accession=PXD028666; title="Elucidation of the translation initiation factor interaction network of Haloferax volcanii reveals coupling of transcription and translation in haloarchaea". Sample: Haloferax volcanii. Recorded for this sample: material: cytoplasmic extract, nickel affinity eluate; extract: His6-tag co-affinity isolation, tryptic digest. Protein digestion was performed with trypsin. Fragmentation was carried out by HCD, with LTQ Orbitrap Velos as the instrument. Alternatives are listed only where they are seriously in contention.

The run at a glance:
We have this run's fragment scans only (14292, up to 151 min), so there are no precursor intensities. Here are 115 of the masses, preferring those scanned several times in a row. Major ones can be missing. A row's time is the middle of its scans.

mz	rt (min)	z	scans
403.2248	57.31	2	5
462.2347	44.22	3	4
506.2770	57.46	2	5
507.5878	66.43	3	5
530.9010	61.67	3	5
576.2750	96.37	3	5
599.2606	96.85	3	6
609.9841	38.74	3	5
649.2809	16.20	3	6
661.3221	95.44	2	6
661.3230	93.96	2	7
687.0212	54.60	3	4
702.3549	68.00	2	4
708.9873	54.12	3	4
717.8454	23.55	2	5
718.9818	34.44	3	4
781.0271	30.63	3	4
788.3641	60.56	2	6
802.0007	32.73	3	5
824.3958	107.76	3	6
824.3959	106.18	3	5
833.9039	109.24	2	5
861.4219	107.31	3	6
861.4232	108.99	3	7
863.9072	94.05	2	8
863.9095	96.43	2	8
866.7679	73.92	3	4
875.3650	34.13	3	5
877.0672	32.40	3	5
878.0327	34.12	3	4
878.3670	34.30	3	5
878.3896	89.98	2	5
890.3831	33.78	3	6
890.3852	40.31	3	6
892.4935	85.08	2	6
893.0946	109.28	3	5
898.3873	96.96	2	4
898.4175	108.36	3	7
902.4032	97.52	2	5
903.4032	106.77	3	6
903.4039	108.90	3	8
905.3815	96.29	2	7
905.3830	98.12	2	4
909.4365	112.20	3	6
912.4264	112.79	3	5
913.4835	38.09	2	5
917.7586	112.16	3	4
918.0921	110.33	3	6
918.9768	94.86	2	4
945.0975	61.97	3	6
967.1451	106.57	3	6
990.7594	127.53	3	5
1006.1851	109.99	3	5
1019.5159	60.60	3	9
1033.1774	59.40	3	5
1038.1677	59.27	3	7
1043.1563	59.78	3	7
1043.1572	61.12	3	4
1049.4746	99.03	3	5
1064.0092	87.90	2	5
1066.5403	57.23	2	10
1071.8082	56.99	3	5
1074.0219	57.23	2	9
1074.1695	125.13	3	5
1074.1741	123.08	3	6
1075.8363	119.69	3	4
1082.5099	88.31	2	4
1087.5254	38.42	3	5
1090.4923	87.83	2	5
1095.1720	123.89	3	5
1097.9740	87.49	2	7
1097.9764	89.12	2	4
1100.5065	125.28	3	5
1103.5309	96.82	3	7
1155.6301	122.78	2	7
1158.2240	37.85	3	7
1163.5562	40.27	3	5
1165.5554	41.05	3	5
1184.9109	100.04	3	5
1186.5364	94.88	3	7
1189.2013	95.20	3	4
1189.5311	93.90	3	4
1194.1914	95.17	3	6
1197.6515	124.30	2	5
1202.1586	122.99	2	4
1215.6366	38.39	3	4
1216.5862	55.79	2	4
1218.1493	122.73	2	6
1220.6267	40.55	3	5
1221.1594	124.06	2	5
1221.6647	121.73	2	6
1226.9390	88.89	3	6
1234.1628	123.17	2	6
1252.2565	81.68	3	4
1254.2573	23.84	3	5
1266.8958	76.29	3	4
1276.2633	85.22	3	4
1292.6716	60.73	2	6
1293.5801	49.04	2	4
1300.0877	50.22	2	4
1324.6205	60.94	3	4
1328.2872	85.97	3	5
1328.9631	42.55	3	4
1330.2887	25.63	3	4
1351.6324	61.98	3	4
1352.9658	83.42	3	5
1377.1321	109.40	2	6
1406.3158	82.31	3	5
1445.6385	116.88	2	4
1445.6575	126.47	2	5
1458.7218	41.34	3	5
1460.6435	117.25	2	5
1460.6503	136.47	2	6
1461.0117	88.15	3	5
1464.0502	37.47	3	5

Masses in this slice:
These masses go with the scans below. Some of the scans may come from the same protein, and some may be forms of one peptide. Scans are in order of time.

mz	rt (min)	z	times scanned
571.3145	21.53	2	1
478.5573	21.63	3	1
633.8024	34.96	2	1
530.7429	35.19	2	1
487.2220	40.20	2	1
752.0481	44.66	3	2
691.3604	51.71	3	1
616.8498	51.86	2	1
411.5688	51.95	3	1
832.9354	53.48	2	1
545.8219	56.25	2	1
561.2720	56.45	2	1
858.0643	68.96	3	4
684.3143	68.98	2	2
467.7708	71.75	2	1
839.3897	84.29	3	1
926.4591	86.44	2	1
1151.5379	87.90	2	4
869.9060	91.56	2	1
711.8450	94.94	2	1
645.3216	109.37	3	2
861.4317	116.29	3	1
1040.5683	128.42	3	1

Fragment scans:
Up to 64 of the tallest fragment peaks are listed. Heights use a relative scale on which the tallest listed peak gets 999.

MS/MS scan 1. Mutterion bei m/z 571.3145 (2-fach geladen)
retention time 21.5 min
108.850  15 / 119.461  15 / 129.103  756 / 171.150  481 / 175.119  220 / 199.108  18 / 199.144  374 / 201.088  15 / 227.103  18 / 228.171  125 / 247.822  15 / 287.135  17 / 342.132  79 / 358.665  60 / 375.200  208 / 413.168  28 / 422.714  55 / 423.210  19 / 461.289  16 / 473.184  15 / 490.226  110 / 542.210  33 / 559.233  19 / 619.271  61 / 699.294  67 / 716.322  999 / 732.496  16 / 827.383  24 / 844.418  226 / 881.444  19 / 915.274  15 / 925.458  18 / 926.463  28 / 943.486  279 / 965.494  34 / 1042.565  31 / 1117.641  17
Rank 1: VVVKPEDAER
Estimated confidence: confident, 99%
Source protein: Putative nickel insertion protein (larC, A0A8T5C467)
Identified fragments: y1 at 175.119; y3 at 375.200; y4 at 490.226; y5 at 619.271; y6 at 716.322; y6(2+) at 358.665; y7 at 844.418; y7(2+) at 422.714; y8 at 943.486; y9 at 1042.565; b2 at 199.144; y2-17 at 287.135; y6-17 at 699.294; y8-17 at 926.463; a2 at 171.150; PE-28 internal at 199.108; AE internal at 201.088; PE internal at 227.103; VK internal at 228.171; PED internal at 342.132; PEDA internal at 413.168; PEDAE internal at 542.210

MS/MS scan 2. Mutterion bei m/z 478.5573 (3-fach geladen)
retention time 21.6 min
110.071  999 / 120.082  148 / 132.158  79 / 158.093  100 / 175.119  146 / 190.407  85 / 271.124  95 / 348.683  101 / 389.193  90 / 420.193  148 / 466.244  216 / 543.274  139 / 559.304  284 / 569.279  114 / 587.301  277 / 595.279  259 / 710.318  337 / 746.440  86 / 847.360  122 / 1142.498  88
Rank 1: MRTPTHDEFSGR
Estimated confidence: confident, 99%
Source protein: Proteasome subunit beta (psmB, D4GYZ1)
Identified fragments: y1 at 175.119; y4 at 466.244; y5 at 595.279; y6 at 710.318; y7 at 847.360; b3 at 389.193; b5 at 587.301; b7(2+) at 420.193; y1-17 at 158.093; b2-17 at 271.124; b5-18 at 569.279; a5 at 559.304; imm. H at 110.071; imm. F at 120.082

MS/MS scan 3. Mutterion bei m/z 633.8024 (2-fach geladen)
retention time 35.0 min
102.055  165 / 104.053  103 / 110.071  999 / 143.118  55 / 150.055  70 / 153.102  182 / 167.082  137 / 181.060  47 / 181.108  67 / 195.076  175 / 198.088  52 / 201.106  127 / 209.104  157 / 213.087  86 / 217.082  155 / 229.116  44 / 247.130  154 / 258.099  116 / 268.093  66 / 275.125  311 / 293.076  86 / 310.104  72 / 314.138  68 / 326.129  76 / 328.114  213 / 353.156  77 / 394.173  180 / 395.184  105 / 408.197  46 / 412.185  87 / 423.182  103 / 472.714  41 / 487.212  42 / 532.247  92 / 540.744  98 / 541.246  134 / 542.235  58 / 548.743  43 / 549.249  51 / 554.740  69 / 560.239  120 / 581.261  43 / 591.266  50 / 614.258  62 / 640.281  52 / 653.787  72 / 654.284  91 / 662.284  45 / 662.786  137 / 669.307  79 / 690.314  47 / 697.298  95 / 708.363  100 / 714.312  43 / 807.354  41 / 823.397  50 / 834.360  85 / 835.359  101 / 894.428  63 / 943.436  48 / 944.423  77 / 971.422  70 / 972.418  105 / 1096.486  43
Rank 1: VASDADGVVYDR
Estimated confidence: likely, 75%
Competing matches: another sequence or form - unlikely, 25%
Source protein: Putative nickel insertion protein (larC, A0A8T5C467), if the peptide is right
Identified fragments: y6 at 708.363; y7 at 823.397; y8 at 894.428; y10 at 1096.486; y10(2+) at 548.743; b2-18 at 153.102; a2 at 143.118; y10(2+) isotope at 549.249

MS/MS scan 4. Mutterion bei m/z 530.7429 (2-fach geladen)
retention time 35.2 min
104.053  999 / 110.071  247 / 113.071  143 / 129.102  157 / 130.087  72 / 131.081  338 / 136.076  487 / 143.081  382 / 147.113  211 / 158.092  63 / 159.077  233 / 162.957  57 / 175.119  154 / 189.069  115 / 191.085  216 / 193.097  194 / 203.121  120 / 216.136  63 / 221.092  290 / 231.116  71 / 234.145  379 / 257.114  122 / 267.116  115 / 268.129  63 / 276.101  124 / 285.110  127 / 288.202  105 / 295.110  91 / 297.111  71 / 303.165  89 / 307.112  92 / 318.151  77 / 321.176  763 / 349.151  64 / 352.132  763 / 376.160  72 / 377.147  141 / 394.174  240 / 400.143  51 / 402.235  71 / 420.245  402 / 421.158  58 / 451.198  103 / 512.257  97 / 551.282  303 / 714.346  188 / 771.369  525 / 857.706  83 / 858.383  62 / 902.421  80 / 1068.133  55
Rank 1: ASMGYMVSSK
Estimated confidence: confident, 99%
Source protein: Proteasome subunit beta (psmB, D4GYZ1)
Identified fragments: y1 at 147.113; y2 at 234.145; y3 at 321.176; y4 at 420.245; y5 at 551.282; y6 at 714.346; y7 at 771.369; y8 at 902.421; b2 at 159.077; y1-18 at 129.102; y1-17 at 130.087; y2-18 at 216.136; y3-18 at 303.165; y4-18 at 402.235; a2 at 131.081; MG internal at 189.069; GY-28 internal at 193.097; MV-28 internal at 203.121; GY internal at 221.092; MV internal at 231.116; YM-28 internal at 267.116; SMG internal at 276.101; YM internal at 295.110; MGY internal at 352.132; GYMV internal at 451.198; imm. M at 104.053; imm. Y at 136.076

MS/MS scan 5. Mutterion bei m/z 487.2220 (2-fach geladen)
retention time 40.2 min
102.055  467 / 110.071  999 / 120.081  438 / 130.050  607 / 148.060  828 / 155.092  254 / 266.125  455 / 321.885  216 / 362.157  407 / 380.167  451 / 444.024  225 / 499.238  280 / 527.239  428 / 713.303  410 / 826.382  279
Rank 1: HQNFEGLE
Estimated confidence: probable, 90%
Source protein: Proteasome subunit beta (psmB, D4GYZ1)
Identified fragments: y1 at 148.060; b2 at 266.125; b3 at 380.167; b4 at 527.239; b6 at 713.303; b7 at 826.382; y1-18 at 130.050; b3-18 at 362.157; a4 at 499.238; imm. E at 102.055; imm. H at 110.071; imm. F at 120.081

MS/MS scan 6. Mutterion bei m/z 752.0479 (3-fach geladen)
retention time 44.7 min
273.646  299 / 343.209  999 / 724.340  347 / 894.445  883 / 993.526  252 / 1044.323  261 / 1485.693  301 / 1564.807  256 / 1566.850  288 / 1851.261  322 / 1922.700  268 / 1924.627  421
Rank 1: KSEDKDTISGTVVGIEHDPAR
Estimated confidence: possible, 60%
Competing matches: another sequence or form - possible, 40%
Source protein: Large ribosomal subunit protein uL2 (rpl2, A0A558GB24), if the peptide is right
Identified fragments: y3 at 343.209; y6 at 724.340; y8 at 894.445; y9 at 993.526

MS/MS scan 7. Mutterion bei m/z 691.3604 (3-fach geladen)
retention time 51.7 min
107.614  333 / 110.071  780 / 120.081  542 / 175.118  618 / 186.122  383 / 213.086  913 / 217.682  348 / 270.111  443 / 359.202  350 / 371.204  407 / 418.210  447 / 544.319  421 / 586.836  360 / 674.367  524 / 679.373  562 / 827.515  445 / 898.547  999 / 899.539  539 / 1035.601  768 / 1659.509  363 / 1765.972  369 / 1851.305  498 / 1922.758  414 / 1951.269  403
Rank 1: AGPDFIDPSHHAAIVGKPSR
Estimated confidence: probable, 90%
Source protein: Cobyrinate a,c-diamide synthase (cbiA, A0A384L560)
Identified fragments: y1 at 175.118; y3 at 359.202; y5 at 544.319; y8 at 827.515; y9 at 898.547; y10 at 1035.601; y11(2+) at 586.836; GK internal at 186.122; PD internal at 213.086; imm. H at 110.071; imm. F at 120.081

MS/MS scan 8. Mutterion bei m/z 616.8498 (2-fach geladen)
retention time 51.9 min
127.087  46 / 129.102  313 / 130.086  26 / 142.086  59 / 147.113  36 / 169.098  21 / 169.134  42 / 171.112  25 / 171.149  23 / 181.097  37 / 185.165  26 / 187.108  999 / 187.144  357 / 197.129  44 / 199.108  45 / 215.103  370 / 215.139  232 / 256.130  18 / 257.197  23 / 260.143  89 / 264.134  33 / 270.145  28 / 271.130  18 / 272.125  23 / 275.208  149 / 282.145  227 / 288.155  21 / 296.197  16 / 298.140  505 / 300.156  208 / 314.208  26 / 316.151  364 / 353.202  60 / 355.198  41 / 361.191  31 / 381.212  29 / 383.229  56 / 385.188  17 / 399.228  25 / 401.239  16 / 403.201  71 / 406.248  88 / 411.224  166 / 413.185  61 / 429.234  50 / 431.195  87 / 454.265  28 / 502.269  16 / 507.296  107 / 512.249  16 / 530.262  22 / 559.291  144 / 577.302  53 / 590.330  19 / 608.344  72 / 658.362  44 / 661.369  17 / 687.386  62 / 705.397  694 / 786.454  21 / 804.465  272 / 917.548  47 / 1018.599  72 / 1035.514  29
Rank 1: DVTIVPTTMKK
Estimated confidence: confident, 99%
Source protein: Putative nickel insertion protein (larC, A0A8T5C467)
Identified fragments: y1 at 147.113; y2 at 275.208; y3 at 406.248; y4 at 507.296; y5 at 608.344; y6 at 705.397; y6(2+) at 353.202; y7 at 804.465; y8 at 917.548; y9 at 1018.599; b2 at 215.103; b3 at 316.151; b4 at 429.234; y1-18 at 129.102; y1-17 at 130.086; y2-18 at 257.197; y5-18 at 590.330; y6-18 at 687.386; y7-18 at 786.454; b3-18 at 298.140; b4-18 at 411.224; a2 at 187.108; a3 at 288.155; a4 at 401.239; VP-28 internal at 169.134; PT-28 internal at 171.112; PT-18 internal at 181.097; TI-28 internal at 187.144; VP internal at 197.129; PT internal at 199.108; TI internal at 215.139; MK internal at 260.143; PTT-18 internal at 282.145; VTI-18 internal at 296.197; PTT internal at 300.156; VTI internal at 314.208; TMK internal at 361.191; PTTM internal at 431.195; PTTMK internal at 559.291

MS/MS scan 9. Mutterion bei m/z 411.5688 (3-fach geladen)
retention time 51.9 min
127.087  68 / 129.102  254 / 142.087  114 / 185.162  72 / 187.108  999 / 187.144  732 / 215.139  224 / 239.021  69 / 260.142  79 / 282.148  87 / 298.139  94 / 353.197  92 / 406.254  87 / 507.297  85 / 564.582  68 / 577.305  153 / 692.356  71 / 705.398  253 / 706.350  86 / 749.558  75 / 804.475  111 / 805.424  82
The same neutral mass as scan 8, in a different charge state and at about the same time. The peaks in common include scan 8's y3, y4, y6, y6(2+) and y7.
Rank 1: DVTIVPTTMKK
Estimated confidence: probable, 90%
Source protein: Putative nickel insertion protein (larC, A0A8T5C467)
Identified fragments: y3 at 406.254; y4 at 507.297; y6 at 705.398; y6(2+) at 353.197; y7 at 804.475; y1-18 at 129.102; b3-18 at 298.139; a2 at 187.108; TI-28 internal at 187.144; TI internal at 215.139; MK internal at 260.142

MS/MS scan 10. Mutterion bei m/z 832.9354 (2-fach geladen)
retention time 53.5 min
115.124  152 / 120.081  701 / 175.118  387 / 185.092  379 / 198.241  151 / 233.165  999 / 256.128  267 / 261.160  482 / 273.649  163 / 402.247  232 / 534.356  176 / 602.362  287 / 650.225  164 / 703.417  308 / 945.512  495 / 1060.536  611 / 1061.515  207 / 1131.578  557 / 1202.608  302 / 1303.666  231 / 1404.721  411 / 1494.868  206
Rank 1: IFTTAADNQTTVQVR
Estimated confidence: confident, 99%
Source protein: Chaperone protein DnaK (dnaK, Q2A7J1)
Identified fragments: y1 at 175.118; y3 at 402.247; y5 at 602.362; y6 at 703.417; y8 at 945.512; y9 at 1060.536; y10 at 1131.578; y11 at 1202.608; y12 at 1303.666; y13 at 1404.721; b2 at 261.160; a2 at 233.165; imm. F at 120.081

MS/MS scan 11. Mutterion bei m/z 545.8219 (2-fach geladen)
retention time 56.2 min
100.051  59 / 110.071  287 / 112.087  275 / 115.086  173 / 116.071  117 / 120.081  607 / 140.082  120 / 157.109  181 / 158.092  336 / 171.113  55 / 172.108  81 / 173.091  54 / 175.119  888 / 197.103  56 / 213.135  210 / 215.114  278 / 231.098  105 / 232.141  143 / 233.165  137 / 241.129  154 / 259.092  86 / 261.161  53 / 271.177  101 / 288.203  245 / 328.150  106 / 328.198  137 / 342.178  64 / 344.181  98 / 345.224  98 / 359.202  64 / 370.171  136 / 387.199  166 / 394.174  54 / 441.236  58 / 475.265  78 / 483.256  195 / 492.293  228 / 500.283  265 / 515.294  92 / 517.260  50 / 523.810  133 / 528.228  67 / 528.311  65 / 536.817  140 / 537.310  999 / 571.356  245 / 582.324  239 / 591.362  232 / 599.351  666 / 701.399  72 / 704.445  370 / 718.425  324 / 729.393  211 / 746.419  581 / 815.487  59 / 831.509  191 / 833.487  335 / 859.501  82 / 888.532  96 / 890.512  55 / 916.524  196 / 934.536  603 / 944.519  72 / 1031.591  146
Rank 1: RTELVFIGR
Estimated confidence: confident, 99%
Source protein: GTP-binding protein (JK351_06720, A0A8T5CPA8)
Identified fragments: y1 at 175.119; y2 at 232.141; y3 at 345.224; y4 at 492.293; y5 at 591.362; y6 at 704.445; y7 at 833.487; y8 at 934.536; b3 at 387.199; b4 at 500.283; b5 at 599.351; b6 at 746.419; b7 at 859.501; b8 at 916.524; y1-18 at 157.109; y1-17 at 158.092; y2-17 at 215.114; y3-17 at 328.198; y4-17 at 475.265; b2-17 at 241.129; b3-17 at 370.171; b4-17 at 483.256; b5-17 at 582.324; b6-17 at 729.393; a3 at 359.202; a5 at 571.356; a6 at 718.425; a7 at 831.509; a8 at 888.532; precursor-18(2+) at 536.817; precursor-17(2+) at 537.310; IG internal at 171.113; TE internal at 231.098; FI-28 internal at 233.165; FI internal at 261.161; TEL internal at 344.181; imm. R-17 at 112.087; imm. F at 120.081

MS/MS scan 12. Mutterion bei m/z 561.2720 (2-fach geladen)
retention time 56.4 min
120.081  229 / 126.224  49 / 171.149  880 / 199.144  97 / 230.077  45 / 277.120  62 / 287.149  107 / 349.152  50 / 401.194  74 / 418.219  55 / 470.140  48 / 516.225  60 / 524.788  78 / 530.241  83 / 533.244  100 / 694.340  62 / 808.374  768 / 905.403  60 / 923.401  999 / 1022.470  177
Rank 1: VVDNVRTMGM
Estimated confidence: likely, 70%
Competing matches: another sequence or form - unlikely, 30%
Source protein: Dihydroxyacetone kinase subunit DhaK (dhaK, A0A8T5CY34), if the peptide is right
Identified fragments: y6 at 694.340; y7 at 808.374; y8 at 923.401; y9 at 1022.470; b2 at 199.144; y8-18 at 905.403; a2 at 171.149; DN internal at 230.077

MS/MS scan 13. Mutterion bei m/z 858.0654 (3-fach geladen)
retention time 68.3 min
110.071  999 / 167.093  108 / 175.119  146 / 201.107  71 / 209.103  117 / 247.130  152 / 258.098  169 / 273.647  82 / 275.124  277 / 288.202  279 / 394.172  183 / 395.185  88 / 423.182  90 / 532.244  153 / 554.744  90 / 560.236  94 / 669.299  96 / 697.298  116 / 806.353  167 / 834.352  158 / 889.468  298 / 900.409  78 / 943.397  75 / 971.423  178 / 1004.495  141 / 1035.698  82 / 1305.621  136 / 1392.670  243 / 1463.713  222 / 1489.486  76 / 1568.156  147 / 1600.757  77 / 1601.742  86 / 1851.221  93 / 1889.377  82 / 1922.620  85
Rank 1: unidentified

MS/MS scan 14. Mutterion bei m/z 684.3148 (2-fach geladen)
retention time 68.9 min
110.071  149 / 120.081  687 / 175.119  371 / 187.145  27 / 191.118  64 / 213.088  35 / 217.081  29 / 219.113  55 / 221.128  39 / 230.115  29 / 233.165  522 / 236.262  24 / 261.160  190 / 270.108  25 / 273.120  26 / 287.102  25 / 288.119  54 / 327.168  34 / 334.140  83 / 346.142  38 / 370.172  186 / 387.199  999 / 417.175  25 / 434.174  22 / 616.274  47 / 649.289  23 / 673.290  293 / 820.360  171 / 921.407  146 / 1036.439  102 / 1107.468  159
Rank 1: LFADTFGGGDPDR
Estimated confidence: confident, 99%
Source protein: GTP-binding protein (JK351_06720, A0A8T5CPA8)
Identified fragments: y1 at 175.119; y3 at 387.199; y6 at 616.274; y7 at 673.290; y8 at 820.360; y9 at 921.407; y10 at 1036.439; y11 at 1107.468; b2 at 261.160; y2-17 at 273.120; y3-17 at 370.172; a2 at 233.165; FA-28 internal at 191.118; DP internal at 213.088; DT internal at 217.081; FA internal at 219.113; GDP internal at 270.108; ADT internal at 288.119; FAD internal at 334.140; imm. F at 120.081

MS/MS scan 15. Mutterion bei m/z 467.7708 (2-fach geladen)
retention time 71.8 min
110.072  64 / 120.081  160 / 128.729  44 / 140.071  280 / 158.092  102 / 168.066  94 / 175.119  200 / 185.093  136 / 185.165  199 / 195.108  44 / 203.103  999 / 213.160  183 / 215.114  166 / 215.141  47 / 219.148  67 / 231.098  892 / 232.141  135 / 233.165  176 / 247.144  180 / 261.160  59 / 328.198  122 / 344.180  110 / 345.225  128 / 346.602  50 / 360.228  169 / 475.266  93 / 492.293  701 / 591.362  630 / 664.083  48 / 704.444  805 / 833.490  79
Against scan 11, the neutral mass is about 156.10 Da lighter. The peaks in common include scan 11's y1, y2, y3, y4, y5, y6 and y7. Moved by the same mass: scan 11's b3 to 231.098 (b2 here), b4 to 344.180 (b3 here).
Rank 1: TELVFIGR
Estimated confidence: confident, 99%
Source protein: GTP-binding protein (JK351_06720, A0A8T5CPA8)
Identified fragments: y1 at 175.119; y2 at 232.141; y3 at 345.225; y4 at 492.293; y5 at 591.362; y6 at 704.444; y7 at 833.490; b2 at 231.098; b3 at 344.180; y1-17 at 158.092; y2-17 at 215.114; y3-17 at 328.198; y4-17 at 475.266; a2 at 203.103; LV-28 internal at 185.165; LV internal at 213.160; VF-28 internal at 219.148; FI-28 internal at 233.165; VF internal at 247.144; FI internal at 261.160; LVF internal at 360.228; imm. F at 120.081

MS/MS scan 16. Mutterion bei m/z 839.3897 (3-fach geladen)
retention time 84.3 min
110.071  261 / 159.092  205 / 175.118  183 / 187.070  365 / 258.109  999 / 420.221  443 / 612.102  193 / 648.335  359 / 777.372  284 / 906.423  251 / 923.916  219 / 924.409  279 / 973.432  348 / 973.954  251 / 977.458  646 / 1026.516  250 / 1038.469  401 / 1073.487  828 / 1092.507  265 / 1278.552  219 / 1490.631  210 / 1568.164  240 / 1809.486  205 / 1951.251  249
Rank 1: ADALAEVAREPDWDAEEVESGTR
Estimated confidence: confident, 99%
Source protein: Cobyrinate a,c-diamide synthase (cbiA, A0A384L560)
Identified fragments: y1 at 175.118; y4 at 420.221; y6 at 648.335; y7 at 777.372; y8 at 906.423; y9 at 977.458; y11 at 1278.552; y13 at 1490.631; y16(2+) at 923.916; y17(2+) at 973.432; y19(2+) at 1073.487; b2 at 187.070; b3 at 258.109; b10 at 1026.516; b20(2+) at 1092.507; imm. W at 159.092

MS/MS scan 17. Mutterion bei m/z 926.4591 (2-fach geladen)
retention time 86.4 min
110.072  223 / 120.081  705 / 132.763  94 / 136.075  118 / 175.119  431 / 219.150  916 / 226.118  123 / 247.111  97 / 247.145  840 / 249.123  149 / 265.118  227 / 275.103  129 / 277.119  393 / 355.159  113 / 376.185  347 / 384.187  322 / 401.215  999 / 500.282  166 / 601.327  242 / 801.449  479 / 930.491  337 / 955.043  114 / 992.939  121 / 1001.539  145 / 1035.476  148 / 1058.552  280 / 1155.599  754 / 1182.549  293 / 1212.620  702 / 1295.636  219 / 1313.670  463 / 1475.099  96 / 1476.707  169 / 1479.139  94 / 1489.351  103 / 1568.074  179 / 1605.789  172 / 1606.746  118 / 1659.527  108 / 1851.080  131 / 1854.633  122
Rank 1: VFEYTGPGAESLTVPER
Estimated confidence: confident, 99%
Source protein: Aconitate hydratase (JK351_12375, A0A8T5CD12)
Identified fragments: y1 at 175.119; y3 at 401.215; y4 at 500.282; y5 at 601.327; y7 at 801.449; y8 at 930.491; y9 at 1001.539; y10 at 1058.552; y11 at 1155.599; y12 at 1212.620; y13 at 1313.670; y15 at 1605.789; b2 at 247.145; b3 at 376.185; y3-17 at 384.187; a2 at 219.150; PGA internal at 226.118; FE-28 internal at 249.123; YT internal at 265.118; FE internal at 277.119; PGAE internal at 355.159; imm. F at 120.081; imm. Y at 136.075

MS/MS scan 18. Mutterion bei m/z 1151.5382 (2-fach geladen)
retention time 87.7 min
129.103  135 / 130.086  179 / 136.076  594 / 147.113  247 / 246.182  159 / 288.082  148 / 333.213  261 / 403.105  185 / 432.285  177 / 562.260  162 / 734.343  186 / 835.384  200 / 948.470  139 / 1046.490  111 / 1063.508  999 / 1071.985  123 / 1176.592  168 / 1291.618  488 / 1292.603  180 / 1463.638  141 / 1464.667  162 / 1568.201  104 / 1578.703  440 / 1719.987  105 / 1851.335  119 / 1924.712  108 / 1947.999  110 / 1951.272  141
Rank 1: REFETATLDIDGDDYEVSVK
Estimated confidence: confident, 99%
Source protein: Putative nickel insertion protein (larC, A0A8T5C467)
Identified fragments: y1 at 147.113; y2 at 246.182; y3 at 333.213; y4 at 432.285; b4 at 562.260; b6 at 734.343; b7 at 835.384; b8 at 948.470; b9 at 1063.508; b10 at 1176.592; b11 at 1291.618; b13 at 1463.638; b14 at 1578.703; y1-18 at 129.103; y1-17 at 130.086; b9-17 at 1046.490; DGD internal at 288.082; imm. Y at 136.076

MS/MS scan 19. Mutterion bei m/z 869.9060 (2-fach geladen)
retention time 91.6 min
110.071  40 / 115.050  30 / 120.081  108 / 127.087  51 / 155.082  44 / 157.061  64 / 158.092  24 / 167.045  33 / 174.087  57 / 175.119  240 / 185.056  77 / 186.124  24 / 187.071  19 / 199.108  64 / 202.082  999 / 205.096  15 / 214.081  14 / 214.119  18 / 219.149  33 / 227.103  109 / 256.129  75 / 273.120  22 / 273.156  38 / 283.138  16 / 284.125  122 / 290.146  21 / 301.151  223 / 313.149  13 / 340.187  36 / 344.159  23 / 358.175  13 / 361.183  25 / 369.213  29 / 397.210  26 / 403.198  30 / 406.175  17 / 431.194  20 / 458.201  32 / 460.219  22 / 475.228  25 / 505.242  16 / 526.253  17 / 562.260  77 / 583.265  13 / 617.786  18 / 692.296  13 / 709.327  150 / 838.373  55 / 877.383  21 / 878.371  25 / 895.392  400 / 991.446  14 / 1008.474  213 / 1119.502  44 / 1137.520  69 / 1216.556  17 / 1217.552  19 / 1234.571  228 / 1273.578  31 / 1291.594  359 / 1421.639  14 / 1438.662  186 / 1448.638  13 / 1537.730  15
Rank 1: SNVFGPELGEFSNADR
Estimated confidence: confident, 99%
Source protein: Proteasome subunit beta (psmB, D4GYZ1)
Identified fragments: y1 at 175.119; y2 at 290.146; y3 at 361.183; y4 at 475.228; y5 at 562.260; y6 at 709.327; y7 at 838.373; y8 at 895.392; y9 at 1008.474; y10 at 1137.520; y11 at 1234.571; y11(2+) at 617.786; y12 at 1291.594; y13 at 1438.662; y14 at 1537.730; b2 at 202.082; b3 at 301.151; b5 at 505.242; y1-17 at 158.092; y2-17 at 273.120; y3-17 at 344.159; y4-17 at 458.201; y6-17 at 692.296; y8-18 at 877.383; y8-17 at 878.371; y9-17 at 991.446; y10-18 at 1119.502; y11-18 at 1216.556; y11-17 at 1217.552; y12-18 at 1273.578; y13-17 at 1421.639; b2-17 at 185.056; b3-18 at 283.138; b3-17 at 284.125; b4-17 at 431.194; a2 at 174.087; a3 at 273.156; GP-28 internal at 127.087; GP internal at 155.082; NV-28 internal at 186.124; GE internal at 187.071; PE-28 internal at 199.108; FG internal at 205.096; NV internal at 214.119; PE internal at 227.103; PEL internal at 340.187; GPEL internal at 397.210; PELGE internal at 526.253; imm. F at 120.081

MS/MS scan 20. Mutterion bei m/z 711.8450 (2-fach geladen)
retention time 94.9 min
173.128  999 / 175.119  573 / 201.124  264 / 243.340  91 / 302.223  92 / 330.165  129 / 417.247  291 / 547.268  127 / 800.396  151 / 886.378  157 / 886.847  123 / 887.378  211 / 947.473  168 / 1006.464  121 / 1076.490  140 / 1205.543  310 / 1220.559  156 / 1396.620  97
Rank 1: no confident match

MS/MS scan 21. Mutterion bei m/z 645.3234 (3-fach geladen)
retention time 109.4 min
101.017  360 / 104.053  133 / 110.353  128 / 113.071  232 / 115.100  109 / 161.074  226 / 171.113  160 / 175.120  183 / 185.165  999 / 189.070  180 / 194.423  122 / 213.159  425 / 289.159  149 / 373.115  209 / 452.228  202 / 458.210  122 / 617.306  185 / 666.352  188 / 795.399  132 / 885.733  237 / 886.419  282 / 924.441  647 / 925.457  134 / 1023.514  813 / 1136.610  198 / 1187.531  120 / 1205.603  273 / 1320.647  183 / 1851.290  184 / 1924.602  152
Rank 1: no confident match

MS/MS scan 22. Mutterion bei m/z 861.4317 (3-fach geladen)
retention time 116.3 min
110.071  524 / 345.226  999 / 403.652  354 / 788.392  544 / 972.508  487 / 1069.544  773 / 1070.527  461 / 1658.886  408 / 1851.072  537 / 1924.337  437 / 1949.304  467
Rank 1: HLGLYLGDEAPLSDEALDAAADGIR
Estimated confidence: possible, 60%
Competing matches: another sequence or form - possible, 40%
Source protein: Cobyrinate a,c-diamide synthase (cbiA, A0A384L560), if the peptide is right
Identified fragments: y3 at 345.226; y8 at 788.392; y10 at 972.508; b10 at 1069.544; imm. H at 110.071

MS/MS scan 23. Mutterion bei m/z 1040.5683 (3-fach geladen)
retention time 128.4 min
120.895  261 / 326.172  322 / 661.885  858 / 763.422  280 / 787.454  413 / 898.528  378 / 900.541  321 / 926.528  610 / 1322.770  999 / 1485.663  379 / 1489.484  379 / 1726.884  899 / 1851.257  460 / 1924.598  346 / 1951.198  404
Rank 1: LVRDEITVLETNLDDAPPEVLGGLQATLK
Estimated confidence: possible, 60%
Competing matches: another sequence or form - possible, 40%
Source protein: Putative nickel insertion protein (larC, A0A8T5C467), if the peptide is right
Identified fragments: y8 at 787.454; y9 at 900.541; y13 at 1322.770; y13(2+) at 661.885; b8 at 926.528; b15 at 1726.884; a8 at 898.528; PEV internal at 326.172

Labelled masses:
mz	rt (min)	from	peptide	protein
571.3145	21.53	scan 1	VVVKPEDAER	larC
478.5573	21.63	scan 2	MRTPTHDEFSGR	psmB
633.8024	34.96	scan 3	VASDADGVVYDR (uncertain)	larC, if the peptide is right
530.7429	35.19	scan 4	ASMGYMVSSK	psmB
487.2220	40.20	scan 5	HQNFEGLE	psmB
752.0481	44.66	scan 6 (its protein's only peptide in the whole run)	KSEDKDTISGTVVGIEHDPAR (uncertain)	rpl2, if the peptide is right (rests on one peptide)
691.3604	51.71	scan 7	AGPDFIDPSHHAAIVGKPSR	cbiA
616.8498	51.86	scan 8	DVTIVPTTMKK	larC
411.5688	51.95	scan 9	DVTIVPTTMKK	larC
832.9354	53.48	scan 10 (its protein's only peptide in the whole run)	IFTTAADNQTTVQVR	dnaK (rests on one peptide)
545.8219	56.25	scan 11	RTELVFIGR	GTP-binding protein (A0A8T5CPA8)
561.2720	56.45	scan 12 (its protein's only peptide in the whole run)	VVDNVRTMGM (uncertain)	dhaK, if the peptide is right (rests on one peptide)
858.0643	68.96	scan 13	unassigned	-
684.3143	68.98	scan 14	LFADTFGGGDPDR	GTP-binding protein (A0A8T5CPA8)
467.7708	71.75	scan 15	TELVFIGR	GTP-binding protein (A0A8T5CPA8)
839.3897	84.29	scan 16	ADALAEVAREPDWDAEEVESGTR	cbiA
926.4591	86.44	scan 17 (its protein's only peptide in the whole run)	VFEYTGPGAESLTVPER	Aconitate hydratase (A0A8T5CD12) (rests on one peptide)
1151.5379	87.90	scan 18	REFETATLDIDGDDYEVSVK	larC
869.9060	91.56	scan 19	SNVFGPELGEFSNADR	psmB
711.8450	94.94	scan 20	unassigned	-
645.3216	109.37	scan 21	unassigned	-
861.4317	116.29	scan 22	HLGLYLGDEAPLSDEALDAAADGIR (uncertain)	cbiA, if the peptide is right
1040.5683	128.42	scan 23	LVRDEITVLETNLDDAPPEVLGGLQATLK (uncertain)	larC, if the peptide is right

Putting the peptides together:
- Scans 1, 8, 9 and 18: 3 peptides of Putative nickel insertion protein (larC, A0A8T5C467). These scans cover residues 371-381, 390-399 and 426-445 of its 493 residues. Scans 3 and 23 may belong here too.
- Scans 2, 4, 5 and 19: 4 peptides of Proteasome subunit beta (psmB, D4GYZ1). These scans cover residues 1-12, 21-36, 69-78 and 236-243 of its 243 residues.
- Scans 7 and 16: 2 peptides of Cobyrinate a,c-diamide synthase (cbiA, A0A384L560). These scans cover residues 38-57 and 208-230 of its 442 residues. Scan 22 may belong here too.
- Scans 11, 14 and 15: 3 peptides of GTP-binding protein (JK351_06720, A0A8T5CPA8). These scans cover residues 136-148 and 375-383 of its 441 residues.